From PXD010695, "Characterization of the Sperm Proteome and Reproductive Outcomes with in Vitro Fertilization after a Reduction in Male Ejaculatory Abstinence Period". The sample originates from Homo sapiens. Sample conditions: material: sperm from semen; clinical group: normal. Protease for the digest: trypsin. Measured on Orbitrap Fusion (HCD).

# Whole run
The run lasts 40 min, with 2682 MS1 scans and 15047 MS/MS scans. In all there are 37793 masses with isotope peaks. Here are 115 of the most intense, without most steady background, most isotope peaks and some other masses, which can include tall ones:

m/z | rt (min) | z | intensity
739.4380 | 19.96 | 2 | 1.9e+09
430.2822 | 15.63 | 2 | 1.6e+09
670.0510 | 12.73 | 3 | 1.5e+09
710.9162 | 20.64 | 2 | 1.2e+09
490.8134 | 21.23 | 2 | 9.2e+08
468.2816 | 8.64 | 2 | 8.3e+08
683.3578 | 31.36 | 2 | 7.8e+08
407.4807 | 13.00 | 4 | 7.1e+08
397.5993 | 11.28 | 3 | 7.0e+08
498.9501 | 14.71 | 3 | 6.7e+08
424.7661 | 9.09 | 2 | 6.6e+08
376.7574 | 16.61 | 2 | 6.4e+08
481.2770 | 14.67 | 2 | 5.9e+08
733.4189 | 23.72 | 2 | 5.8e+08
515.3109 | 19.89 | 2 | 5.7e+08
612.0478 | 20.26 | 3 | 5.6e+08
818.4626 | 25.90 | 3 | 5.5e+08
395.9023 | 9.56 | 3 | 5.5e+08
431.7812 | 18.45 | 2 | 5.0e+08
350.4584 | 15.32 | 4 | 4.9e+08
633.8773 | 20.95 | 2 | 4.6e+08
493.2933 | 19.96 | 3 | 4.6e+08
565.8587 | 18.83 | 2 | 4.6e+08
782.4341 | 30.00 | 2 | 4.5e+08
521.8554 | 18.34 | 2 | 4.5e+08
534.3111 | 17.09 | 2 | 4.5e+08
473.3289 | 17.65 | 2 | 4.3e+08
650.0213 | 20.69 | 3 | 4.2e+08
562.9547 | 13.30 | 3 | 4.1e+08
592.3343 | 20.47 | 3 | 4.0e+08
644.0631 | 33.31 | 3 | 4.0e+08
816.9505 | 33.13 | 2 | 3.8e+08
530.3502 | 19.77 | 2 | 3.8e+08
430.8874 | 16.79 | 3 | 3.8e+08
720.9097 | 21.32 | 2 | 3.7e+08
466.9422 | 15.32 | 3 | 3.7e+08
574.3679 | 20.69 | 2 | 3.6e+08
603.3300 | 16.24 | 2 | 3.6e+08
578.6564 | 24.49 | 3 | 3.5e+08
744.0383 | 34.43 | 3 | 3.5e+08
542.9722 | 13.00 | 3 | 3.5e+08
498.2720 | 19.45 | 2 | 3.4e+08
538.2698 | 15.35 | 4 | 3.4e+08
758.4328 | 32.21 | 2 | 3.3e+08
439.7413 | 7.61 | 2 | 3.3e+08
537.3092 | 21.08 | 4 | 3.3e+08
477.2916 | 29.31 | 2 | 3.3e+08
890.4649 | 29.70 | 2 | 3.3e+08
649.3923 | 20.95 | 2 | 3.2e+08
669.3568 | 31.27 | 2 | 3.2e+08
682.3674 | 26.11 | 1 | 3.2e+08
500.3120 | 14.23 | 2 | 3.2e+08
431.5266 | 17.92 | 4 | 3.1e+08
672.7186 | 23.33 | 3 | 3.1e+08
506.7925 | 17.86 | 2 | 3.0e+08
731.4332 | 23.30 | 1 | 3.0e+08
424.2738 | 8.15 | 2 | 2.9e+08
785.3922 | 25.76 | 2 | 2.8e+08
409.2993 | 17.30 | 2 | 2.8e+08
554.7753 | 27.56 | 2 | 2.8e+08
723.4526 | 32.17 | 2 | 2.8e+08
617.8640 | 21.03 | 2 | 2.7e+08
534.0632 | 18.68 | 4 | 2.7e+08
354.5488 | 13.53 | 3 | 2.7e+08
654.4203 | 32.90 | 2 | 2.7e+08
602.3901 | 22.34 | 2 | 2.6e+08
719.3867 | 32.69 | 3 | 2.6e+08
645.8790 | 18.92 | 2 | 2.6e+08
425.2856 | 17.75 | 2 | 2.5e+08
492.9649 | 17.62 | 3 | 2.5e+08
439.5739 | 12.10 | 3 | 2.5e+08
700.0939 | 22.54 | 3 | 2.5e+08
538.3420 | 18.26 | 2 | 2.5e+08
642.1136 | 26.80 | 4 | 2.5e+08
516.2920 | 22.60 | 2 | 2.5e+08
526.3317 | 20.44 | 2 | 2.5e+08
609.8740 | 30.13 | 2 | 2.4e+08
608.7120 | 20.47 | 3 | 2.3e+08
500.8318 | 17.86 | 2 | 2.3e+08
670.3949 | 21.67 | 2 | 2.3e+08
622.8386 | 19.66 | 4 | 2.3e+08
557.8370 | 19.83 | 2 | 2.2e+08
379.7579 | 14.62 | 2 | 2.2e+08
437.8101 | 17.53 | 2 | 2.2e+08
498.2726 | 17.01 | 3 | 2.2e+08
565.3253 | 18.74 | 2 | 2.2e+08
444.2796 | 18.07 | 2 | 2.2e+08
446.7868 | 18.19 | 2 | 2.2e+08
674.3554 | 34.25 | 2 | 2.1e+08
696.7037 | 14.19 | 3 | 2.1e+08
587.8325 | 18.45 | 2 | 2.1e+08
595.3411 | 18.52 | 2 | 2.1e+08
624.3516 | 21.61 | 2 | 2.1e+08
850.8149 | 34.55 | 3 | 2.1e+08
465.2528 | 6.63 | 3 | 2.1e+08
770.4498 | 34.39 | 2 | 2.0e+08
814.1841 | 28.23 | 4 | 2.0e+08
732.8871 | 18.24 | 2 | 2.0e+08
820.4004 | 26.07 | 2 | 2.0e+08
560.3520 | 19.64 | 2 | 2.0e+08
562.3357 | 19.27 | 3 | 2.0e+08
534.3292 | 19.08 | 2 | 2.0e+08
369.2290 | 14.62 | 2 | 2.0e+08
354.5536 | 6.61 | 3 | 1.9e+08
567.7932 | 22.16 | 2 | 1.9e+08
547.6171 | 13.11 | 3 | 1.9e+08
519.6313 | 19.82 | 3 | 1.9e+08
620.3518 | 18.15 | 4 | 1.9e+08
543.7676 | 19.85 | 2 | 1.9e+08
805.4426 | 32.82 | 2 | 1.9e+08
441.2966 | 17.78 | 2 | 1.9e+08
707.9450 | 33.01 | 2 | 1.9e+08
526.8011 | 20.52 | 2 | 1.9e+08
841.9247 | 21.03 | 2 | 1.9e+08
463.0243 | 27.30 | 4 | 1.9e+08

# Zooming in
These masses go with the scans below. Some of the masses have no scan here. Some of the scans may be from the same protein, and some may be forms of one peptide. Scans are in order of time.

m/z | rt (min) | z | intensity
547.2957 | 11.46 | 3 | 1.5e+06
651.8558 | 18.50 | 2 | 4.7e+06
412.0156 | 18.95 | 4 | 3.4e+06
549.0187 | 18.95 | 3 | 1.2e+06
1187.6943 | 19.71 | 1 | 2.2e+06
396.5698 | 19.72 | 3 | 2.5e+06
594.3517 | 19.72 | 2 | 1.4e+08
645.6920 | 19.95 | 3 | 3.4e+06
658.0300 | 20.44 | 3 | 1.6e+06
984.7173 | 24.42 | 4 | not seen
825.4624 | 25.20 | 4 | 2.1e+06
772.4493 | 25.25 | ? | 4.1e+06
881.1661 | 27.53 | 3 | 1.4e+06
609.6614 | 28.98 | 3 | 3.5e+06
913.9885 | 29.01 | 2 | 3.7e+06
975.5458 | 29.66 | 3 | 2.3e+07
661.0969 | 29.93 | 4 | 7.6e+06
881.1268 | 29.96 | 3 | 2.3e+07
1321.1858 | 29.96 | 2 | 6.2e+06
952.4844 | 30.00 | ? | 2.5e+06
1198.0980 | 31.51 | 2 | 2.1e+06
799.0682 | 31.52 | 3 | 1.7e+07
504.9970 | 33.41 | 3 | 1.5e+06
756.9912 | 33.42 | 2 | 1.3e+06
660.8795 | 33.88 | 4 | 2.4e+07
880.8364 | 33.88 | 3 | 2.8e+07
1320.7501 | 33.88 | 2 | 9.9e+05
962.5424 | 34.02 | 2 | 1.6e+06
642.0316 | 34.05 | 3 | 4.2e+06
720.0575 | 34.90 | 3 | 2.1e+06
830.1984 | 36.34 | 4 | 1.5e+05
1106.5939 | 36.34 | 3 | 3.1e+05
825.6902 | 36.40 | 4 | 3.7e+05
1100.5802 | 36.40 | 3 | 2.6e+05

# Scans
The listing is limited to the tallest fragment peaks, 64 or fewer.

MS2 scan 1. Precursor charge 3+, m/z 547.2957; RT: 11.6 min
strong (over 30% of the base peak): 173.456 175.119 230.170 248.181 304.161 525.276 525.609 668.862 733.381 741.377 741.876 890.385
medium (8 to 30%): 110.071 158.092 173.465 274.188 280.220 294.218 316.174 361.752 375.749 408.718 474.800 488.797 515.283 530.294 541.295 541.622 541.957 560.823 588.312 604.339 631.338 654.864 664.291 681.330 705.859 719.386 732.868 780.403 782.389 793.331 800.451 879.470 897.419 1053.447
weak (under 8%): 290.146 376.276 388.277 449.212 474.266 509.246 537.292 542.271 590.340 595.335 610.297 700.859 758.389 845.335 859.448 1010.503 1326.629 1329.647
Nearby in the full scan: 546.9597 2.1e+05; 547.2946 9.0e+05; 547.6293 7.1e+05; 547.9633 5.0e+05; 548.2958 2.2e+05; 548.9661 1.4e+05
Best match: [+229.1629]-K[+229.1629]YPEGSSEER
Confidence: 99%
Source protein: Protein-glutamine gamma-glutamyltransferase 4 (TGM4, P49221) (or a close relative)
Peak labels: [(668.862, "b8^2"), (304.161, "y2"), (175.119, "y1"), (890.385, "y8"), (733.381, "b9^2"), (230.170, "cleaved tag"), (604.339, "b7^2"), (375.749, "b2^2"), (664.291, "y6"), (294.218, "b1^2"), (541.957, "parent-17^3 iso1"), (488.797, "b4^2"), (1053.447, "y9"), (541.295, "parent-18^3"), (541.622, "parent-17^3"), (560.823, "b6^2"), (793.331, "y7"), (158.092, "y1-17"), (595.335, "b7-18^2")]

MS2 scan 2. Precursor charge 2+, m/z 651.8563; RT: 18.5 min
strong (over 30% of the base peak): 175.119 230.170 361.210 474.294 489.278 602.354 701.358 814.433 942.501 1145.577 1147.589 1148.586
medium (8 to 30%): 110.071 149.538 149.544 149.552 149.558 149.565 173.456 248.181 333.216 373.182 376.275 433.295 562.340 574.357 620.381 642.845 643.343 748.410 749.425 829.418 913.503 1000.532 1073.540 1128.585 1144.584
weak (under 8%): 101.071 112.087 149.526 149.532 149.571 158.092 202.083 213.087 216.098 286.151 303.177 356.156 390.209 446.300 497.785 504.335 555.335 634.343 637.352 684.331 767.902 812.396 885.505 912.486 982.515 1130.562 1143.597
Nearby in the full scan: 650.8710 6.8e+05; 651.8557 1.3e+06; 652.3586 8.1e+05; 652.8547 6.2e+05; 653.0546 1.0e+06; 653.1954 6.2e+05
Best match: [+229.1629]-MLQPDVSQR
Confidence: 99%
Source protein: Testis-specific serine/threonine-protein kinase 2 (TSSK2, Q96PF2)
Peak labels: [(489.278, "y4"), (814.433, "b5"), (602.354, "b3"), (230.170, "cleaved tag"), (701.358, "y6"), (175.119, "y1"), (942.501, "y8"), (361.210, "b1"), (474.294, "b2"), (829.418, "y7"), (913.503, "b6"), (333.216, "a1"), (643.343, "parent-17^2"), (642.845, "parent-18^2"), (1000.532, "b7"), (1128.585, "b8"), (373.182, "y3-17"), (574.357, "a3"), (213.087, "int PD"), (812.396, "y7-17"), (446.300, "a2"), (885.505, "a6"), (158.092, "y1-17"), (982.515, "b7-18"), (390.209, "y3"), (286.151, "y2-17"), (684.331, "y6-17"), (101.071, "imm(Q)"), (216.098, "int SQ"), (112.087, "imm(R-17)"), (303.177, "y2")]

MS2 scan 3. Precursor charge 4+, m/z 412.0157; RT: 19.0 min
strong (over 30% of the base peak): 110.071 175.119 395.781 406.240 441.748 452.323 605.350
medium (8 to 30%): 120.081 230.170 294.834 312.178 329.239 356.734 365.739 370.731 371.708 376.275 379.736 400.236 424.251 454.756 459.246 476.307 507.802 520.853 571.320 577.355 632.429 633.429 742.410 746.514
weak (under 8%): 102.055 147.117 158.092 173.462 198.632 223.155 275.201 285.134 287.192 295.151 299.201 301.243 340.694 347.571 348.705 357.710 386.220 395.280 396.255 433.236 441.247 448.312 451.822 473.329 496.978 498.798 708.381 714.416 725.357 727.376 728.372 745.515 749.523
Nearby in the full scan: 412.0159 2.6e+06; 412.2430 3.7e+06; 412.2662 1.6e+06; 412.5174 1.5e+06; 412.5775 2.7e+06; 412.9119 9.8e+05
Best match: [+229.1629]-VFEHIGK[+229.1629]K[+229.1629]
Confidence: 99%
Source protein: Catalase (CAT, P04040)
Peak labels: [(395.781, "y3^2"), (605.350, "b3"), (110.071, "imm(H)"), (452.323, "y4^2"), (476.307, "b2"), (230.170, "cleaved tag"), (329.239, "b1"), (371.708, "b4^2"), (577.355, "a3"), (742.410, "b4"), (520.853, "y5^2"), (376.275, "y1"), (120.081, "imm(F)"), (301.243, "a1"), (714.416, "a4"), (347.571, "y5^3"), (102.055, "imm(E)"), (448.312, "a2")]

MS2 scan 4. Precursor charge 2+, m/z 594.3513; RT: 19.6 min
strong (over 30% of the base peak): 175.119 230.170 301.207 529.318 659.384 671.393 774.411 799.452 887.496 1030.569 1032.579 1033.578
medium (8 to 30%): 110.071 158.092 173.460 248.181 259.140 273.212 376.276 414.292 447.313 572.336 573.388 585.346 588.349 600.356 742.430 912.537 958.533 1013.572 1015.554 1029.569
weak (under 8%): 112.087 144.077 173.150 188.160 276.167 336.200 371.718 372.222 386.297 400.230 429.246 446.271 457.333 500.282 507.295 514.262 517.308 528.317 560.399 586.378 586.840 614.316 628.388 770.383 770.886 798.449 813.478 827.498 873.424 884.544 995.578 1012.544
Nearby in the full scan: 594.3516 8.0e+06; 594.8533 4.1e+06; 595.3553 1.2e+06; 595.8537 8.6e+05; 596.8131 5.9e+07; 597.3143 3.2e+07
Best match: [+229.1629]-ALDAAAGITR
Confidence: 99%
Source protein: Receptor expression-enhancing protein 6 (REEP6, Q96HR9)
Peak labels: [(659.384, "y7"), (529.318, "b3"), (799.452, "b7"), (230.170, "cleaved tag"), (175.119, "y1"), (671.393, "b5"), (887.496, "y9"), (301.207, "b1"), (774.411, "y8"), (912.537, "b8"), (259.140, "y2-17"), (742.430, "b6"), (600.356, "b4"), (585.346, "parent-18^2"), (414.292, "b2"), (273.212, "a1"), (588.349, "y6"), (158.092, "y1-17"), (372.222, "y3-17"), (517.308, "y5"), (276.167, "y2"), (386.297, "a2"), (446.271, "y4"), (429.246, "y4-17"), (884.544, "a8"), (112.087, "imm(R-17)"), (995.578, "b9-18"), (500.282, "y5-17")]

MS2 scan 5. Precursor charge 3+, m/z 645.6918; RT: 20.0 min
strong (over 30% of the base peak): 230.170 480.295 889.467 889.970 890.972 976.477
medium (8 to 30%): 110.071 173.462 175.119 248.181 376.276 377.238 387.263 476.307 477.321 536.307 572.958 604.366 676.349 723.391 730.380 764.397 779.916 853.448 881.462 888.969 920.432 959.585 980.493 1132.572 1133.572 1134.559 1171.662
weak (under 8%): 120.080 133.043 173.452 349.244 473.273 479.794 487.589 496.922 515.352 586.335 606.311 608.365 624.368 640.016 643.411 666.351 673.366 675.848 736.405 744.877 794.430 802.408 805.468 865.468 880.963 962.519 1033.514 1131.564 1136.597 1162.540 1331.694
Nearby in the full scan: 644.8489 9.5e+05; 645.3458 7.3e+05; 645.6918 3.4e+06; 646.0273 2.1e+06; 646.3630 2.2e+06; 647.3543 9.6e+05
Best match: [+229.1629]-FVQC[+57.0215]PDGELQK[+229.1629]R
Confidence: 99%
Source protein: RuvB-like 2 (RUVBL2, Q9Y230)
Peak labels: [(480.295, "y6^2"), (976.477, "b6"), (230.170, "cleaved tag"), (604.366, "b3"), (764.397, "b4"), (175.119, "y1"), (779.916, "y11^2"), (377.238, "b1"), (476.307, "b2"), (387.263, "y4^2"), (730.380, "y10^2"), (1171.662, "y8"), (959.585, "y6"), (1162.540, "b8"), (640.016, "parent-17^3"), (643.411, "y3-17"), (736.405, "a4"), (586.335, "y8^2"), (666.351, "y9^2"), (515.352, "y2-17"), (133.043, "imm(C(cam))"), (349.244, "a1"), (1331.694, "y9"), (120.080, "imm(F)")]
Probably mixed in: [+229.1629]-NK[+229.1629]EDQYDHLDAADMTK[+229.1629], 4+, precursor 646.09. Ions: y1 376.276, y2 477.321, y3 608.365, y4 723.391, y5 794.430, y6 865.468, y7 980.493

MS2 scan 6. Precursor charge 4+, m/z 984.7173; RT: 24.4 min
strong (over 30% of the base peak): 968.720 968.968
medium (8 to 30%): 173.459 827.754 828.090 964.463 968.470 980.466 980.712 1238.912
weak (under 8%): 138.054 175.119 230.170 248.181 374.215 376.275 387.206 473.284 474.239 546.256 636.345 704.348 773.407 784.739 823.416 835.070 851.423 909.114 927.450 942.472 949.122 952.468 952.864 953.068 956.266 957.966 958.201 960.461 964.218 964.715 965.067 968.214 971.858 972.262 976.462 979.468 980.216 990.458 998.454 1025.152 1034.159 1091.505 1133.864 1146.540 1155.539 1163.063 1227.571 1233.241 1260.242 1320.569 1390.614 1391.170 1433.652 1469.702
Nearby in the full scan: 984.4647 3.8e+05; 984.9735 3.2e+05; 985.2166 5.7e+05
Best match: [+229.1629]-EDMVFM[+15.9949]PDEDERK[+229.1629]EYILNDTGC[+57.0215]HYVGAAR via the M+1 peak
Confidence: 98%
Source protein: Protein-glutamine gamma-glutamyltransferase 4 (TGM4, P49221)
Peak labels: [(968.968, "parent-64^4 iso2"), (968.720, "parent-64^4 iso1"), (980.466, "parent-17^4 iso1"), (828.090, "y19^3 iso1"), (968.470, "parent-64^4"), (980.712, "parent-17^4 iso2"), (827.754, "y19^3"), (1091.505, "y10"), (851.423, "b5"), (704.348, "b4"), (474.239, "b2"), (636.345, "y6"), (230.170, "cleaved tag"), (1146.540, "b8-64"), (909.114, "y21^3"), (175.119, "y1"), (546.256, "y10^2"), (980.216, "parent-17^4"), (1320.569, "y12"), (823.416, "a5"), (990.458, "y9"), (773.407, "y7"), (998.454, "b6"), (473.284, "y5"), (374.215, "y4"), (387.206, "y7^2"), (1433.652, "y13"), (784.739, "y18^3")]

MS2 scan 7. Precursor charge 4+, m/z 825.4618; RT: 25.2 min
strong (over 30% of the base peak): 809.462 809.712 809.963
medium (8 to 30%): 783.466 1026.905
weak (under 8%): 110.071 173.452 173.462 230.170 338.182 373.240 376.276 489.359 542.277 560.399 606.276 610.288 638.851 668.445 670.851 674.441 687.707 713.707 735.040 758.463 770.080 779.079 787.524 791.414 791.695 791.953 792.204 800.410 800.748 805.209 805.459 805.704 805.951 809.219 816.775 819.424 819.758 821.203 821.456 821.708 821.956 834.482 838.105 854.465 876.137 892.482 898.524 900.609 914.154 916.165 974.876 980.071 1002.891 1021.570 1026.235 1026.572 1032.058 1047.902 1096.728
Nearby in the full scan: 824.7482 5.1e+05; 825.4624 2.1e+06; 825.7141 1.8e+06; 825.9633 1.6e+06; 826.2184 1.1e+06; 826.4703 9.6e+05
Best match: [+229.1629]-M[+15.9949]NDYVK[+229.1629]DSEEC[+57.0215]K[+229.1629]PVIINALK[+229.1629]
Confidence: 90%
Source protein: Kelch-like protein 10 (KLHL10, Q6JEL2)
Peak labels: [(809.712, "parent-64^4 iso1"), (809.963, "parent-64^4 iso2"), (809.462, "parent-64^4"), (230.170, "cleaved tag"), (674.441, "y4"), (787.524, "y5"), (376.276, "y1"), (898.524, "y17^3"), (800.748, "b14^3 iso1"), (1096.728, "y8"), (900.609, "y6"), (838.105, "b15^3"), (821.956, "parent-17^4 iso3"), (821.708, "parent-17^4 iso2"), (980.071, "y13^2"), (821.456, "parent-17^4 iso1"), (821.203, "parent-17^4"), (800.410, "b14^3"), (489.359, "y2"), (542.277, "b3-64"), (606.276, "b3"), (670.851, "b7^2"), (735.040, "b12^3"), (560.399, "y3"), (974.876, "y19^3")]

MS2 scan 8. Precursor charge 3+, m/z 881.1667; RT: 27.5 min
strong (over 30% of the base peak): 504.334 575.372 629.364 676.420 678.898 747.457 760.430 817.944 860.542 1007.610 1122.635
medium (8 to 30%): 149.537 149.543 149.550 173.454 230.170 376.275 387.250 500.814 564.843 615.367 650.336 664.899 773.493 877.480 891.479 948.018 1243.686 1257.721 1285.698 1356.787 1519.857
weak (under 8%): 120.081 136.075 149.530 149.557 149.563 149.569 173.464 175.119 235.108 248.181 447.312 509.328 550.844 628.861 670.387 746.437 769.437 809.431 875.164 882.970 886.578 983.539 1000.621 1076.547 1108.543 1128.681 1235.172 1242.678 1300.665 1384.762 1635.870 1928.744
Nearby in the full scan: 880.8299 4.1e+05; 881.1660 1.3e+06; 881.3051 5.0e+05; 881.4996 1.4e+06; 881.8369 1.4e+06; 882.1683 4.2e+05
Best match: [+229.1629]-AK[+229.1629]DINQEVYN[+0.9840]FLATAGAK[+229.1629]
Confidence: 99%
Source protein: Aconitate hydratase, mitochondrial (ACO2, Q99798)
Peak labels: [(629.364, "b7^2"), (678.898, "b8^2"), (817.944, "b10^2"), (747.457, "y6"), (676.420, "y5"), (504.334, "y3"), (1007.610, "y8"), (1122.635, "y9"), (760.430, "b9^2"), (860.542, "y7"), (575.372, "y4"), (387.250, "b3^2"), (891.479, "b11^2"), (1285.698, "y10"), (564.843, "b6^2"), (230.170, "cleaved tag"), (376.275, "y1"), (1356.787, "b8"), (1257.721, "b7"), (948.018, "b12^2"), (500.814, "b5^2"), (773.493, "b3"), (1519.857, "b9"), (447.312, "y2"), (670.387, "b8-17^2"), (1000.621, "b5"), (1384.762, "y11"), (983.539, "b13^2"), (1128.681, "b6"), (809.431, "b10-17^2"), (875.164, "parent-18^3"), (882.970, "b11-17^2"), (136.075, "imm(Y)"), (120.081, "imm(F)"), (886.578, "b4")]

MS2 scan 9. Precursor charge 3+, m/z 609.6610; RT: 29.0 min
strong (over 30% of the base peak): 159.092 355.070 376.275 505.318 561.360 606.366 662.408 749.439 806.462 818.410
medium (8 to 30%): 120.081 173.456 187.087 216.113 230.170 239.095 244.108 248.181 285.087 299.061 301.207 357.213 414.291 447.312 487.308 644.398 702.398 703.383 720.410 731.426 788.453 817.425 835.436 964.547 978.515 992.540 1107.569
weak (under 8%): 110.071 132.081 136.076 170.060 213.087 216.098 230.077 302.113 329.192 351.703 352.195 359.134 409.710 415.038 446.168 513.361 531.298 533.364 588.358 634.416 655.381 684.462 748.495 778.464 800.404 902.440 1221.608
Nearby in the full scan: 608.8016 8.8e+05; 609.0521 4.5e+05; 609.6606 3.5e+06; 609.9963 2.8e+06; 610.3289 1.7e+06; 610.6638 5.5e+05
Best match: [+229.1629]-ALFTSGWN[+0.9840]NTEK[+229.1629]
Confidence: 99%
Source protein: Kelch-like protein 10 (KLHL10, Q6JEL2)
Peak labels: [(806.462, "b6"), (159.092, "imm(W)"), (376.275, "y1"), (505.318, "y2"), (561.360, "b3"), (749.439, "b5"), (662.408, "b4"), (606.366, "y3"), (818.410, "y5-17"), (414.291, "b2"), (720.410, "y4"), (230.170, "cleaved tag"), (835.436, "y5"), (703.383, "y4-17"), (1107.569, "b8"), (788.453, "b6-18"), (301.207, "b1"), (817.425, "y5-18"), (964.547, "a7"), (702.398, "y4-18"), (487.308, "y2-18"), (120.081, "imm(F)"), (244.108, "int GW"), (992.540, "b7"), (216.113, "int GW-28"), (644.398, "b4-18"), (731.426, "b5-18"), (216.098, "int NT"), (352.195, "y4-17^2"), (778.464, "a6"), (1221.608, "b9"), (302.113, "int WN[+0.9840]"), (588.358, "y3-18"), (634.416, "a4"), (533.364, "a3"), (409.710, "y5-17^2"), (351.703, "y4-18^2"), (446.168, "int SGWN[+0.9840]"), (230.077, "int N[+0.9840]N"), (359.134, "int GWN[+0.9840]")]

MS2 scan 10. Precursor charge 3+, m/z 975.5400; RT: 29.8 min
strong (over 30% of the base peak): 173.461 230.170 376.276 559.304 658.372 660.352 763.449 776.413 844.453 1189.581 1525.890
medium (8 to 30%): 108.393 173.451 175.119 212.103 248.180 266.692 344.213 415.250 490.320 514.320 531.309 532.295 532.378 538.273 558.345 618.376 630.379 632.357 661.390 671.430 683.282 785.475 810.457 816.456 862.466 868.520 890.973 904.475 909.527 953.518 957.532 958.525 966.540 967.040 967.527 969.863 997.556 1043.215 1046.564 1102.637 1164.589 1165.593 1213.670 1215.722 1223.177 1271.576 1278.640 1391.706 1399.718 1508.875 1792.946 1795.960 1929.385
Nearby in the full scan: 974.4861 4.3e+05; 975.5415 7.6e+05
Best match: [+229.1629]-GQVFDQNGNPLPNVIVEVQDRK[+229.1629]
Confidence: 99%
Source protein: Carboxypeptidase M (CPM, P14384)
Peak labels: [(1525.890, "y11"), (1189.581, "b9"), (230.170, "cleaved tag"), (763.449, "y11^2"), (376.276, "y1"), (776.413, "b5"), (630.379, "y3-17"), (969.863, "parent-17^3"), (514.320, "b3"), (1215.722, "y8"), (904.475, "b6"), (266.692, "y2^2"), (1399.718, "b11"), (868.520, "y13^2"), (415.250, "b2"), (661.390, "b4"), (532.378, "y2"), (1508.875, "y11-17"), (1102.637, "y7")]
Probably mixed in: [+229.1629]-QSIINPDWNFEK[+229.1629], 2+, precursor 975.03. Ions: b3 558.345, b4 671.430, b5 785.475, b7 997.556, y7 1164.589, y8 1278.640

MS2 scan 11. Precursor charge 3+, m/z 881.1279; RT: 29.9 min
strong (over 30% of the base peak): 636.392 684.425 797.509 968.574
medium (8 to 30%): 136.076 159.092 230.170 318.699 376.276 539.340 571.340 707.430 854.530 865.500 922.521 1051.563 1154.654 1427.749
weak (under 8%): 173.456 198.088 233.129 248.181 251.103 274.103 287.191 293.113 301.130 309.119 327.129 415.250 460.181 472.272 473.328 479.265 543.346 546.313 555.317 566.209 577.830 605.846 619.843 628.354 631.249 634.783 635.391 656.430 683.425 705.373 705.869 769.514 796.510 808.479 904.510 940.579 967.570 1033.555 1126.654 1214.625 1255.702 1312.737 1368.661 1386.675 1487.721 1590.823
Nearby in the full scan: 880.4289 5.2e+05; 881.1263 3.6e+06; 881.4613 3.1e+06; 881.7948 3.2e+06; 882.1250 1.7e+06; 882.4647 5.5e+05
Best match: [+229.1629]-GQGVLIGNWTGDYEGGTAPYK[+229.1629]
Confidence: 99%
Source protein: Protein-glutamine gamma-glutamyltransferase 4 (TGM4, P49221)
Peak labels: [(636.392, "y3"), (684.425, "b5"), (797.509, "b6"), (968.574, "b8"), (571.340, "b4"), (922.521, "y7"), (707.430, "y4"), (376.276, "y1"), (159.092, "imm(W)"), (854.530, "b7"), (1051.563, "y8"), (136.076, "imm(Y)"), (539.340, "y2"), (1154.654, "b9"), (1427.749, "b12"), (230.170, "cleaved tag"), (318.699, "y3^2"), (865.500, "y6"), (1126.654, "a9"), (808.479, "y5"), (1255.702, "b10"), (543.346, "a4"), (904.510, "y7-18"), (1386.675, "y11"), (293.113, "int YE"), (472.272, "b3"), (274.103, "int TGD"), (1033.555, "y8-18"), (415.250, "b2"), (769.514, "a6"), (1214.625, "y9"), (656.430, "a5"), (940.579, "a8"), (1487.721, "y12"), (460.181, "int WTGD"), (1590.823, "b13"), (301.130, "int NW"), (1368.661, "y11-18"), (287.191, "b1")]

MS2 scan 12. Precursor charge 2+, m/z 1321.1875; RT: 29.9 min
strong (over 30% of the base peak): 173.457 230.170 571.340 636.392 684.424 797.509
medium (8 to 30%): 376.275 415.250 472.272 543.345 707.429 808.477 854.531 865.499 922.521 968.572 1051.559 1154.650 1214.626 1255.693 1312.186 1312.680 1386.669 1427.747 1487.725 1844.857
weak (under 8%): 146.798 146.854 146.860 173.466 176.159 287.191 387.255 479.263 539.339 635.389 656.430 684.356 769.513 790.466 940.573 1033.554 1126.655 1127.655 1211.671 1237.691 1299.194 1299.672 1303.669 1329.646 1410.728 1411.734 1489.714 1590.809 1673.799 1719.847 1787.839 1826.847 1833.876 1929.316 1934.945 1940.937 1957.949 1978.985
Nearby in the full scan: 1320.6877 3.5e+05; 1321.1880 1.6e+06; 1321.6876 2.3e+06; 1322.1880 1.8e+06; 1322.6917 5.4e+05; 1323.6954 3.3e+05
The same neutral mass as scan 11, in a different charge state and at about the same time. Shared peaks include scan 11's y4, y5, y6, y7, y8, y9, y11 and y12.
Best match: [+229.1629]-GQGVLIGNWTGDYEGGTAPYK[+229.1629]
Confidence: 99%
Source protein: Protein-glutamine gamma-glutamyltransferase 4 (TGM4, P49221)
Peak labels: [(636.392, "y3"), (684.424, "b5"), (571.340, "b4"), (797.509, "b6"), (230.170, "cleaved tag"), (922.521, "y7"), (376.275, "y1"), (968.572, "b8"), (1312.680, "parent-17^2"), (1214.626, "y9"), (1427.747, "b12"), (543.345, "a4"), (707.429, "y4"), (472.272, "b3"), (1844.857, "y15"), (1386.669, "y11"), (854.531, "b7"), (1154.650, "b9"), (415.250, "b2"), (1487.725, "y12"), (1312.186, "parent-18^2"), (865.499, "y6"), (808.477, "y5"), (1051.559, "y8"), (1255.693, "b10"), (1673.799, "y13"), (1719.847, "b14"), (769.513, "a6"), (287.191, "b1"), (1127.655, "a9 iso1"), (656.430, "a5"), (387.255, "a2"), (1329.646, "y10"), (1934.945, "b17"), (539.339, "y2"), (1957.949, "y16"), (1126.655, "a9"), (1590.809, "b13"), (940.573, "a8"), (1787.839, "y14"), (1826.847, "y15-18"), (1411.734, "b12-17 iso1"), (1410.728, "b12-17"), (1033.554, "y8-18"), (790.466, "y5-18"), (1237.691, "b10-18"), (1940.937, "y16-17")]

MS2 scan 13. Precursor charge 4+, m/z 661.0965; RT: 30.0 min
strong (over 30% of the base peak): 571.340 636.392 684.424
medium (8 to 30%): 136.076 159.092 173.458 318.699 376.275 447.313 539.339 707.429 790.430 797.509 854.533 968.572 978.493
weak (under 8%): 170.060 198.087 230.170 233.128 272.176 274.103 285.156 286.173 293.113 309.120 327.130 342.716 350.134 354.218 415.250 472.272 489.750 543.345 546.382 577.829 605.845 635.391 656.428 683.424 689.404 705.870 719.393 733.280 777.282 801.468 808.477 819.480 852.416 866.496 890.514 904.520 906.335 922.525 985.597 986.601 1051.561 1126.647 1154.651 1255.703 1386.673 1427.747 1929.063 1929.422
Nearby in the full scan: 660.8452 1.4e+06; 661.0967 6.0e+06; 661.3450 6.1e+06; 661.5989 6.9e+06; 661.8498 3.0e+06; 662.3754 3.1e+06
The same neutral mass as scan 12, in a different charge state and at about the same time. Recurring here: that scan's y1, y2, y3, y4, y5, y7, y8 and y11.
Best match: [+229.1629]-GQGVLIGNWTGDYEGGTAPYK[+229.1629]
Confidence: 99%
Source protein: Protein-glutamine gamma-glutamyltransferase 4 (TGM4, P49221)
Peak labels: [(636.392, "y3"), (684.424, "b5"), (571.340, "b4"), (318.699, "y3^2"), (376.275, "y1"), (797.509, "b6"), (539.339, "y2"), (968.572, "b8"), (159.092, "imm(W)"), (854.533, "b7"), (707.429, "y4"), (136.076, "imm(Y)"), (543.345, "a4"), (472.272, "b3"), (230.170, "cleaved tag"), (922.525, "y7"), (1154.651, "b9"), (656.428, "a5"), (293.113, "int YE"), (274.103, "int TGD"), (1051.561, "y8"), (354.218, "y4^2"), (415.250, "b2"), (808.477, "y5"), (1386.673, "y11"), (285.156, "int QGV"), (1427.747, "b12"), (1255.703, "b10"), (350.134, "int YEG")]

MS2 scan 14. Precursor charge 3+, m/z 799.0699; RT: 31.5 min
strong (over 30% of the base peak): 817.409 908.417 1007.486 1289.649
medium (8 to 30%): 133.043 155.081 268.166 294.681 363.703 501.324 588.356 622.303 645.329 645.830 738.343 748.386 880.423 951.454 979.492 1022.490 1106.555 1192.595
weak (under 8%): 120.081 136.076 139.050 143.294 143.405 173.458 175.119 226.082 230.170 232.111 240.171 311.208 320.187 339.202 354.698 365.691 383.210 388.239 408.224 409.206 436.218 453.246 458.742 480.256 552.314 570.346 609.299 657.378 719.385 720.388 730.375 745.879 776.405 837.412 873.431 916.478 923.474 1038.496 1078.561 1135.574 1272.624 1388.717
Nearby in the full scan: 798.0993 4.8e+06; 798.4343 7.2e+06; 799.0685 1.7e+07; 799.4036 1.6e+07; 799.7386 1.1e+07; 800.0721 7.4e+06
Best match: [+229.1629]-SALSC[+57.0215]C[+57.0215]VVPGLANVEEYAAR
Confidence: 99%
Source protein: Kelch-like protein 10 (KLHL10, Q6JEL2)
Peak labels: [(1289.649, "y12"), (908.417, "b6"), (1007.486, "b7"), (501.324, "b3"), (1106.555, "b8"), (1022.490, "y9"), (951.454, "y8"), (738.343, "y6"), (588.356, "b4"), (748.386, "b5"), (645.830, "y12^2 iso1"), (133.043, "imm(C(cam))"), (645.329, "y12^2"), (155.081, "int PG"), (1192.595, "y11"), (979.492, "a7"), (880.423, "a6"), (268.166, "int PGL"), (837.412, "y7"), (609.299, "y5"), (388.239, "b2"), (1388.717, "y13"), (480.256, "y4"), (339.202, "int PGLA"), (1272.624, "y12-17"), (136.076, "imm(Y)"), (175.119, "y1"), (1135.574, "y10"), (570.346, "b4-18"), (230.170, "cleaved tag"), (552.314, "int PGLANV"), (720.388, "a5"), (453.246, "int PGLAN"), (730.375, "b5-18"), (1078.561, "a8")]

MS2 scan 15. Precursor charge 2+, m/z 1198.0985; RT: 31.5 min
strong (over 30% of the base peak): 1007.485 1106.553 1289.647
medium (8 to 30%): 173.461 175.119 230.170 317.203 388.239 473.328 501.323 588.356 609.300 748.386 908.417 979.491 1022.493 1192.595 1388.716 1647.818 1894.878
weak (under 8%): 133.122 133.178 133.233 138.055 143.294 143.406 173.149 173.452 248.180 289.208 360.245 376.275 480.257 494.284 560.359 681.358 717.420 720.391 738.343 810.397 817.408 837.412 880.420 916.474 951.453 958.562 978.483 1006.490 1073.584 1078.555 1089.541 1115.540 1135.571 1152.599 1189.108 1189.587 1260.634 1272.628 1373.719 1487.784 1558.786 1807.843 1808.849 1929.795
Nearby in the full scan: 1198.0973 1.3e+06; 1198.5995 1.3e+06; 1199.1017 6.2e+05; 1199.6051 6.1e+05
Same neutral mass as scan 14, in a different charge state and at about the same time. Shared peaks include scan 14's y6, y7, y8, y9, y10, y11, y12 and y13.
Best match: [+229.1629]-SALSC[+57.0215]C[+57.0215]VVPGLANVEEYAAR
Confidence: 99%
Source protein: Kelch-like protein 10 (KLHL10, Q6JEL2)
Peak labels: [(1289.647, "y12"), (1106.553, "b8"), (1007.485, "b7"), (388.239, "b2"), (908.417, "b6"), (501.323, "b3"), (1388.716, "y13"), (230.170, "cleaved tag"), (1894.878, "y17"), (317.203, "b1"), (979.491, "a7"), (588.356, "b4"), (1192.595, "y11"), (748.386, "b5"), (473.328, "a3"), (175.119, "y1"), (1647.818, "y15"), (609.300, "y5"), (1022.493, "y9"), (1189.587, "parent-17^2"), (880.420, "a6"), (480.257, "y4"), (1078.555, "a8"), (1487.784, "y14"), (1808.849, "y16 iso1"), (720.391, "a5"), (951.453, "y8"), (1272.628, "y12-17"), (360.245, "a2"), (1807.843, "y16"), (837.412, "y7"), (738.343, "y6"), (1373.719, "b11"), (289.208, "a1"), (560.359, "a4"), (1260.634, "b10"), (1558.786, "b13"), (1135.571, "y10")]

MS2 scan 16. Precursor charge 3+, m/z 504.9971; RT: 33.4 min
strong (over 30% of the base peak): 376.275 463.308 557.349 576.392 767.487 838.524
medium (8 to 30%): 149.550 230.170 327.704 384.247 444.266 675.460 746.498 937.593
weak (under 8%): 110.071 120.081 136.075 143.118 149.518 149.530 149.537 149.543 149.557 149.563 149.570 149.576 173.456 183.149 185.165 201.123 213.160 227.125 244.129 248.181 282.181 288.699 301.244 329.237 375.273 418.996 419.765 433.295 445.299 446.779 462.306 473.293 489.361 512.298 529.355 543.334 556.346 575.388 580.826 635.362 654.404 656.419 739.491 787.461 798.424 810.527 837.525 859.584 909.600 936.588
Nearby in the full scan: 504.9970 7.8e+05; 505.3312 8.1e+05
Best match: [+229.1629]-VDLPLAVLSK[+229.1629]
Confidence: 99%
Source protein: dCTP pyrophosphatase 1 (DCTPP1, Q9H773)
Peak labels: [(463.308, "y2"), (838.524, "b6"), (557.349, "b3"), (576.392, "y3"), (767.487, "b5"), (376.275, "y1"), (937.593, "b7"), (675.460, "y4"), (444.266, "b2"), (746.498, "y5"), (230.170, "cleaved tag"), (654.404, "b4"), (810.527, "a6"), (739.491, "a5"), (185.165, "int VL-28"), (529.355, "a3"), (213.160, "int VL"), (329.237, "b1"), (909.600, "a7"), (201.123, "int LS"), (288.699, "y3^2"), (859.584, "y6"), (301.244, "a1"), (445.299, "y2-18"), (282.181, "int PLA")]

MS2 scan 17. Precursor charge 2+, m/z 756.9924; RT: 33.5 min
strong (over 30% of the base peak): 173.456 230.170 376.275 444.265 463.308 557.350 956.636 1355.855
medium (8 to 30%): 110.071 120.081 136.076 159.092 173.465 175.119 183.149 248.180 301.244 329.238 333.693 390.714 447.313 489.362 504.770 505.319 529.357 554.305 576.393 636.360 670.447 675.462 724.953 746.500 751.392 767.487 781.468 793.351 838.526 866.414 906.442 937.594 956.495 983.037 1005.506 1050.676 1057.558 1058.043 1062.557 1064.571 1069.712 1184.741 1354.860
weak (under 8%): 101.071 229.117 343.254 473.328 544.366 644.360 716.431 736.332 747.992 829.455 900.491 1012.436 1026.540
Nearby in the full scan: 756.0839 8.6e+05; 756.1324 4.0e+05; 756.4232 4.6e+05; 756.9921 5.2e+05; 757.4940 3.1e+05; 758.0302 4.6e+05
Same neutral mass as scan 16, in a different charge state and at about the same time. Shared peaks include scan 16's b5, b6, b7, y1, y2, y3, y4 and y5.
Best match: [+229.1629]-VDLPLAVLSK[+229.1629]
Confidence: 99%
Source protein: dCTP pyrophosphatase 1 (DCTPP1, Q9H773)
Peak labels: [(444.265, "b2"), (376.275, "y1"), (230.170, "cleaved tag"), (956.636, "y7"), (557.350, "b3"), (463.308, "y2"), (1069.712, "y8"), (576.393, "y3"), (1184.741, "y9"), (937.594, "b7"), (329.238, "b1"), (838.526, "b6"), (767.487, "b5"), (1050.676, "b8"), (746.500, "y5"), (301.244, "a1"), (675.462, "y4"), (529.357, "a3"), (747.992, "parent-18^2"), (229.117, "int DL")]

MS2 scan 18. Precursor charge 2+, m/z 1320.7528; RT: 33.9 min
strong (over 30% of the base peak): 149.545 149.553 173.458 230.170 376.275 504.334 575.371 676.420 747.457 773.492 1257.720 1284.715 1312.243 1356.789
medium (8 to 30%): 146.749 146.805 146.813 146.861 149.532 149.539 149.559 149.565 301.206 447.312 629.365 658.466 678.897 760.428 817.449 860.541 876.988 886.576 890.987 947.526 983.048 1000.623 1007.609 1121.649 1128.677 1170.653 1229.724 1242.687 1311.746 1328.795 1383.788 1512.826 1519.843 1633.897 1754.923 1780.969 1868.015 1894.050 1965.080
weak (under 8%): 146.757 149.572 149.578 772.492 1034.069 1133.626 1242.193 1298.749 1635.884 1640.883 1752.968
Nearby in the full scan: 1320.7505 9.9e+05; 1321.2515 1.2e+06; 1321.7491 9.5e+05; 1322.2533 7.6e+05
Compared with scan 8, this peptide measures about 0.99 Da lighter. Shared peaks include that scan's y1, y2, y3, y4, y5, y6, y7 and y8. Shifted by that mass, divided by the ion's charge: that scan's b10^2 to 817.449, b11^2 to 890.987, b12^2 to 947.526, b13^2 to 983.048, y9 to 1121.649.
Best match: [+229.1629]-AK[+229.1629]DINQEVYNFLATAGAK[+229.1629]
Confidence: 99%
Source protein: Aconitate hydratase, mitochondrial (ACO2, Q99798)
Peak labels: [(773.492, "b3"), (1312.243, "parent-17^2"), (230.170, "cleaved tag"), (376.275, "y1"), (504.334, "y3"), (676.420, "y5"), (747.457, "y6"), (1257.720, "b7"), (1356.789, "b8"), (575.371, "y4"), (1284.715, "y10"), (890.987, "b11^2"), (860.541, "y7"), (1007.609, "y8"), (817.449, "b10^2"), (1121.649, "y9"), (1633.897, "b10"), (1000.623, "b5"), (447.312, "y2"), (1128.677, "b6"), (1311.746, "parent-18^2"), (1780.969, "b11"), (1894.050, "b12"), (1965.080, "b13"), (947.526, "b12^2"), (886.576, "b4"), (658.466, "b2"), (1519.843, "b9"), (1754.923, "y14"), (1868.015, "y15"), (1383.788, "y11"), (760.428, "b9^2"), (1170.653, "y17^2"), (1229.724, "a7"), (983.048, "b13^2"), (301.206, "b1"), (1328.795, "a8"), (1512.826, "y12"), (1752.968, "a11"), (1640.883, "y13")]

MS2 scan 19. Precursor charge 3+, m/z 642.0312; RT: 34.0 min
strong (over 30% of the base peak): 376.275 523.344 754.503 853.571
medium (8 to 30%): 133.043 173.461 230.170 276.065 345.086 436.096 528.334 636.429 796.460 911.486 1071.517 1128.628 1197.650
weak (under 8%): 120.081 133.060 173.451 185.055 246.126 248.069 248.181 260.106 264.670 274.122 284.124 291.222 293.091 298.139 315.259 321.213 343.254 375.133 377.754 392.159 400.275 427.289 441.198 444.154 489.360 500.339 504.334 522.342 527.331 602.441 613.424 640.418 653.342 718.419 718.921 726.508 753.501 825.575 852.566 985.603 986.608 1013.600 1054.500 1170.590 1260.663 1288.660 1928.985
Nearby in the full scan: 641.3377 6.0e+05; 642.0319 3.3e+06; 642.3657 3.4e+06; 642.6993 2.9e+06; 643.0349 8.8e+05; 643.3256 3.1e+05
Best match: [+229.1629]-IGQLLVC[+57.0215]N[+0.9840]C[+57.0215]IFK[+229.1629]
Confidence: 99%
Source protein: Protein-glutamine gamma-glutamyltransferase 4 (TGM4, P49221)
Peak labels: [(523.344, "y2"), (754.503, "b5"), (853.571, "b6"), (376.275, "y1"), (528.334, "b3"), (636.429, "y3"), (1071.517, "y6"), (911.486, "y5"), (796.460, "y4"), (133.043, "imm(C(cam))"), (276.065, "int C[+57.0215]N[+0.9840]"), (1128.628, "b8"), (230.170, "cleaved tag"), (436.096, "int C[+57.0215]N[+0.9840]C[+57.0215]"), (1170.590, "y7"), (1288.660, "b9"), (1013.600, "b7"), (120.081, "imm(F)"), (726.508, "a5"), (375.133, "int VC[+57.0215]N[+0.9840]"), (825.575, "a6"), (260.106, "int VC[+57.0215]"), (246.126, "int C[+57.0215]I-28"), (343.254, "b1"), (1260.663, "a9"), (248.069, "int C[+57.0215]N[+0.9840]-28"), (400.275, "b2"), (986.608, "a7 iso1"), (1054.500, "y6-17"), (500.339, "a3"), (315.259, "a1"), (274.122, "int C[+57.0215]I"), (985.603, "a7")]

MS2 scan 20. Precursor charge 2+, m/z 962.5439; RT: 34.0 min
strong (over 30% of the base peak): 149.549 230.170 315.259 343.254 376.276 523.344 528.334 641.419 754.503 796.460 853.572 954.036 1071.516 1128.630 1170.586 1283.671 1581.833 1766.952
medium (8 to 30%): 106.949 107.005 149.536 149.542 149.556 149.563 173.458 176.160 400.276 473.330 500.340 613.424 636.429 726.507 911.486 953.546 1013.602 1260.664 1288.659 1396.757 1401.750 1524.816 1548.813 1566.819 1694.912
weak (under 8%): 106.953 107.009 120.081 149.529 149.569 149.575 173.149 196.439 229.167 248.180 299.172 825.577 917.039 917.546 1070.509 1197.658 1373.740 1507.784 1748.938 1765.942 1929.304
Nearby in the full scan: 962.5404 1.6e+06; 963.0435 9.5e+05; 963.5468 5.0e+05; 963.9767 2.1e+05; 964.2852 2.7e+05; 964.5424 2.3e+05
Same neutral mass as scan 19, at another charge and at about the same time. Recurring here: that scan's b9, y1, y2, y3, y4, y5, y6 and y7.
Best match: [+229.1629]-IGQLLVC[+57.0215]N[+0.9840]C[+57.0215]IFK[+229.1629]
Confidence: 99%
Source protein: Protein-glutamine gamma-glutamyltransferase 4 (TGM4, P49221)
Peak labels: [(230.170, "cleaved tag"), (754.503, "b5"), (1071.516, "y6"), (796.460, "y4"), (376.276, "y1"), (1170.586, "y7"), (641.419, "b4"), (853.572, "b6"), (528.334, "b3"), (1128.630, "b8"), (523.344, "y2"), (1581.833, "y11"), (1283.671, "y8"), (343.254, "b1"), (315.259, "a1"), (954.036, "parent-17^2"), (1396.757, "y9"), (1288.659, "b9"), (911.486, "y5"), (613.424, "a4"), (1401.750, "b10"), (400.276, "b2"), (1013.602, "b7"), (1548.813, "b11"), (636.429, "y3"), (726.507, "a5"), (500.340, "a3"), (953.546, "parent-18^2"), (1260.664, "a9"), (1524.816, "y10"), (825.577, "a6"), (1373.740, "a10"), (299.172, "int GQL"), (1507.784, "y10-17"), (120.081, "imm(F)")]

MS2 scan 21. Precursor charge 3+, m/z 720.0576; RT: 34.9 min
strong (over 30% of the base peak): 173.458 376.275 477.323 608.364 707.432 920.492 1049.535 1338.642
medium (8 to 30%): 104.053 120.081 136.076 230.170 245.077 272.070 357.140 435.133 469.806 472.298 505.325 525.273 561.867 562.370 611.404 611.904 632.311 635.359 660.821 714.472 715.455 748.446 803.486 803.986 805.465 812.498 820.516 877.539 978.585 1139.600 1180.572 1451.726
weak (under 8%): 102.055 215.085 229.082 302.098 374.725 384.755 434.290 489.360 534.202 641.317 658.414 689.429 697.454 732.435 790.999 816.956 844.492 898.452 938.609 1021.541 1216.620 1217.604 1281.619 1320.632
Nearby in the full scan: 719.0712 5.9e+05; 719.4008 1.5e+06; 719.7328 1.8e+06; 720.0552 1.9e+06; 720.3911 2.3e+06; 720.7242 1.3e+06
Best match: [+229.1629]-LEYLGDEMTGLVMTK[+229.1629]
Confidence: 99%
Source protein: MYCBP-associated protein (MYCBPAP, Q8TBZ2)
Peak labels: [(608.364, "y3"), (1049.535, "b7"), (477.323, "y2"), (707.432, "y4"), (376.275, "y1"), (920.492, "b6"), (1338.642, "b10"), (635.359, "b3"), (748.446, "b4"), (136.076, "imm(Y)"), (230.170, "cleaved tag"), (104.053, "imm(M)"), (1180.572, "b8"), (877.539, "y6"), (805.465, "b5"), (472.298, "b2"), (1451.726, "b11"), (245.077, "int DE"), (978.585, "y7"), (803.486, "y5-17"), (820.516, "y5"), (1320.632, "b10-18"), (1021.541, "a7"), (302.098, "int GDE"), (1281.619, "b9"), (102.055, "imm(E)")]

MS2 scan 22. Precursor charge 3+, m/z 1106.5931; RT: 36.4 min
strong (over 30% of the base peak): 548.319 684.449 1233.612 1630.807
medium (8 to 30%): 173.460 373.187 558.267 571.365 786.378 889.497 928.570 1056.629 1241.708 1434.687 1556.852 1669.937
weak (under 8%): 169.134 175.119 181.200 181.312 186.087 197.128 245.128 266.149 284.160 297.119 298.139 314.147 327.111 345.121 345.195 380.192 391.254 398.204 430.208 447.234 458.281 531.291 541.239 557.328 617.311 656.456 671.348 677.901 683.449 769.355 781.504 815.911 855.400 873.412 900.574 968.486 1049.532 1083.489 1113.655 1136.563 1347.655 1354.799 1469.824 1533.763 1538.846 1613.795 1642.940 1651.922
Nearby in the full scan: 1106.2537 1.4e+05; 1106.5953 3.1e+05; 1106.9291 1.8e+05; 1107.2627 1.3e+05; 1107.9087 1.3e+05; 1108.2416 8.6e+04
Best match: [+229.1629]-DILLPFQGQLDSIP[+15.9949]VSNPSC[+57.0215]PMIPLYR via the M+2 peak
Confidence: 90%
Source protein: Carboxypeptidase M (CPM, P14384)
Peak labels: [(684.449, "b4"), (548.319, "y4"), (1233.612, "y10"), (889.497, "y7"), (571.365, "b3"), (928.570, "b6"), (1056.629, "b7"), (373.187, "int PFQ"), (1241.708, "b9"), (1434.687, "y12"), (1556.852, "b12"), (1669.937, "b13"), (558.267, "int PFQGQ"), (458.281, "b2"), (1347.655, "y11"), (1651.922, "b13-18"), (1049.532, "y8"), (1538.846, "b12-18"), (1113.655, "b8"), (398.204, "int VSNP"), (175.119, "y1"), (656.456, "a4"), (671.348, "int PFQGQL"), (345.195, "b1"), (1469.824, "b11"), (186.087, "int QG"), (314.147, "int QGQ"), (1136.563, "y9"), (1354.799, "b10"), (781.504, "b5"), (531.291, "y4-17"), (617.311, "y10^2"), (245.128, "int PF"), (430.208, "int PFQG"), (327.111, "int PSC[+57.0215]-18"), (1533.763, "y13"), (345.121, "int PSC[+57.0215]"), (900.574, "a6"), (266.149, "y4-17^2")]

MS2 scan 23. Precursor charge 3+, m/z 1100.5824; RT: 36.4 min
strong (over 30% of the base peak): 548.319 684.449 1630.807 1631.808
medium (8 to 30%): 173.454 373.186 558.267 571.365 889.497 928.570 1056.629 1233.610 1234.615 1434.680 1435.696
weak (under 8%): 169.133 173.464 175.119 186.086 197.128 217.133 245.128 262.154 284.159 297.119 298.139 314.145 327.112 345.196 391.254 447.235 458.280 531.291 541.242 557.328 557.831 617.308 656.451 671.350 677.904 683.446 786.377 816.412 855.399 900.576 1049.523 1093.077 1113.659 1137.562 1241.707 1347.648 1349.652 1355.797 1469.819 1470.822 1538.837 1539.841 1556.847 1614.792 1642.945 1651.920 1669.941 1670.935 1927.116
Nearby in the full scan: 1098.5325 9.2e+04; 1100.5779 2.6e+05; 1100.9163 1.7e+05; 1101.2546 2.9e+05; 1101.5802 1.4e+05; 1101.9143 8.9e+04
Best match: [+229.1629]-DILLPFQGQLDSIPVSNPSC[+57.0215]PMIPLYR
Confidence: 99%
Source protein: Carboxypeptidase M (CPM, P14384)
Peak labels: [(684.449, "b4"), (1631.808, "y14 iso1"), (1630.807, "y14"), (548.319, "y4"), (571.365, "b3"), (889.497, "y7"), (1234.615, "y10 iso1"), (1233.610, "y10"), (928.570, "b6"), (1056.629, "b7"), (373.186, "int PFQ"), (558.267, "int PFQGQ"), (1434.680, "y12"), (1670.935, "b13 iso1"), (169.133, "int PV-28"), (458.280, "b2"), (1113.659, "b8"), (1669.941, "b13"), (1556.847, "b12"), (1049.523, "y8"), (1241.707, "b9"), (175.119, "y1"), (197.128, "int PV"), (1347.648, "y11"), (186.086, "int QG"), (531.291, "y4-17"), (345.196, "b1"), (1470.822, "b11 iso1"), (1651.920, "b13-18"), (656.451, "a4"), (245.128, "int PF"), (1538.837, "b12-18"), (284.159, "int PVS"), (671.350, "int PFQGQL"), (217.133, "int PF-28"), (900.576, "a6"), (617.308, "y10^2"), (1469.819, "b11"), (314.145, "int QGQ")]

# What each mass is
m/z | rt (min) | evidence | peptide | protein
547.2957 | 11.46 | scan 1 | [+229.1629]-K[+229.1629]YPEGSSEER | TGM4 (or a close relative)
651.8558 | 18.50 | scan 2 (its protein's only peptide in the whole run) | [+229.1629]-MLQPDVSQR | TSSK2 (rests on one peptide)
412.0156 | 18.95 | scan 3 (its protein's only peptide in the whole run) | [+229.1629]-VFEHIGK[+229.1629]K[+229.1629] | CAT (rests on one peptide)
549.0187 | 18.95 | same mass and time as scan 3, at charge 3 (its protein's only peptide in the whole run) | [+229.1629]-VFEHIGK[+229.1629]K[+229.1629] | CAT (rests on one peptide)
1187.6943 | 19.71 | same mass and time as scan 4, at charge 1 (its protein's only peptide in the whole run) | [+229.1629]-ALDAAAGITR | REEP6 (rests on one peptide)
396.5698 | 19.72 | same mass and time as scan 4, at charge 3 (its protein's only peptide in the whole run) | [+229.1629]-ALDAAAGITR | REEP6 (rests on one peptide)
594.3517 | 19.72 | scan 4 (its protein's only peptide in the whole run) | [+229.1629]-ALDAAAGITR | REEP6 (rests on one peptide)
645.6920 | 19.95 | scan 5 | [+229.1629]-FVQC[+57.0215]PDGELQK[+229.1629]R | RUVBL2
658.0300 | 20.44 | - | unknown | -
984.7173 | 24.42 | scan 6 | [+229.1629]-EDMVFM[+15.9949]PDEDERK[+229.1629]EYILNDTGC[+57.0215]HYVGAAR via the M+1 peak | TGM4
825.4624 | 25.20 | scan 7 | [+229.1629]-M[+15.9949]NDYVK[+229.1629]DSEEC[+57.0215]K[+229.1629]PVIINALK[+229.1629] | KLHL10
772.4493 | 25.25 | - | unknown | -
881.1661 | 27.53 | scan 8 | [+229.1629]-AK[+229.1629]DINQEVYN[+0.9840]FLATAGAK[+229.1629] | ACO2
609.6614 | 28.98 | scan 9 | [+229.1629]-ALFTSGWN[+0.9840]NTEK[+229.1629] | KLHL10
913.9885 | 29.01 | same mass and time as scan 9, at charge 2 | [+229.1629]-ALFTSGWN[+0.9840]NTEK[+229.1629] | KLHL10
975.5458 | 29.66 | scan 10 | [+229.1629]-GQVFDQNGNPLPNVIVEVQDRK[+229.1629] | CPM
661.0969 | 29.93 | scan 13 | [+229.1629]-GQGVLIGNWTGDYEGGTAPYK[+229.1629] | TGM4
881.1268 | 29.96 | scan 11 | [+229.1629]-GQGVLIGNWTGDYEGGTAPYK[+229.1629] | TGM4
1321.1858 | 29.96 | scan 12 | [+229.1629]-GQGVLIGNWTGDYEGGTAPYK[+229.1629] | TGM4
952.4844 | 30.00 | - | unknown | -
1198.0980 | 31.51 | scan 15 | [+229.1629]-SALSC[+57.0215]C[+57.0215]VVPGLANVEEYAAR | KLHL10
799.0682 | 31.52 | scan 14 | [+229.1629]-SALSC[+57.0215]C[+57.0215]VVPGLANVEEYAAR | KLHL10
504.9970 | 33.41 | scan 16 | [+229.1629]-VDLPLAVLSK[+229.1629] | DCTPP1
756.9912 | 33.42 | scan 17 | [+229.1629]-VDLPLAVLSK[+229.1629] | DCTPP1
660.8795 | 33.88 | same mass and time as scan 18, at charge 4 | [+229.1629]-AK[+229.1629]DINQEVYNFLATAGAK[+229.1629] | ACO2
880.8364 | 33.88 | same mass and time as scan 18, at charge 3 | [+229.1629]-AK[+229.1629]DINQEVYNFLATAGAK[+229.1629] | ACO2
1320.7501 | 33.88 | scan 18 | [+229.1629]-AK[+229.1629]DINQEVYNFLATAGAK[+229.1629] | ACO2
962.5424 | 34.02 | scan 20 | [+229.1629]-IGQLLVC[+57.0215]N[+0.9840]C[+57.0215]IFK[+229.1629] | TGM4
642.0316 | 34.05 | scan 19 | [+229.1629]-IGQLLVC[+57.0215]N[+0.9840]C[+57.0215]IFK[+229.1629] | TGM4
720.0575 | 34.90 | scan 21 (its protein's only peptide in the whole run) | [+229.1629]-LEYLGDEMTGLVMTK[+229.1629] | MYCBPAP (rests on one peptide)
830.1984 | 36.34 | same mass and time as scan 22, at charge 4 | [+229.1629]-DILLPFQGQLDSIP[+15.9949]VSNPSC[+57.0215]PMIPLYR via the M+2 peak | CPM
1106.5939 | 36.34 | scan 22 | [+229.1629]-DILLPFQGQLDSIP[+15.9949]VSNPSC[+57.0215]PMIPLYR via the M+2 peak | CPM
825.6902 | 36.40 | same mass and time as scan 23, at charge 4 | [+229.1629]-DILLPFQGQLDSIPVSNPSC[+57.0215]PMIPLYR | CPM
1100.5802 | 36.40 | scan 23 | [+229.1629]-DILLPFQGQLDSIPVSNPSC[+57.0215]PMIPLYR | CPM

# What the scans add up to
- Scans 1, 6, 11, 12, 13, 19 and 20: 4 peptides of Protein-glutamine gamma-glutamyltransferase 4 (TGM4, P49221). These scans cover residues 144-172, 225-245, 439-448 and 599-610 of its 684 residues. 1 of the peptides could also come from a close relative.
- Scans 7, 9, 14 and 15: 3 peptides of Kelch-like protein 10 (KLHL10, Q6JEL2). These scans cover residues 66-77, 245-264 and 565-584 of its 608 residues.
- Scans 10, 22 and 23: 2 peptides of Carboxypeptidase M (CPM, P14384). These scans cover residues 317-338 and 391-417 of its 443 residues.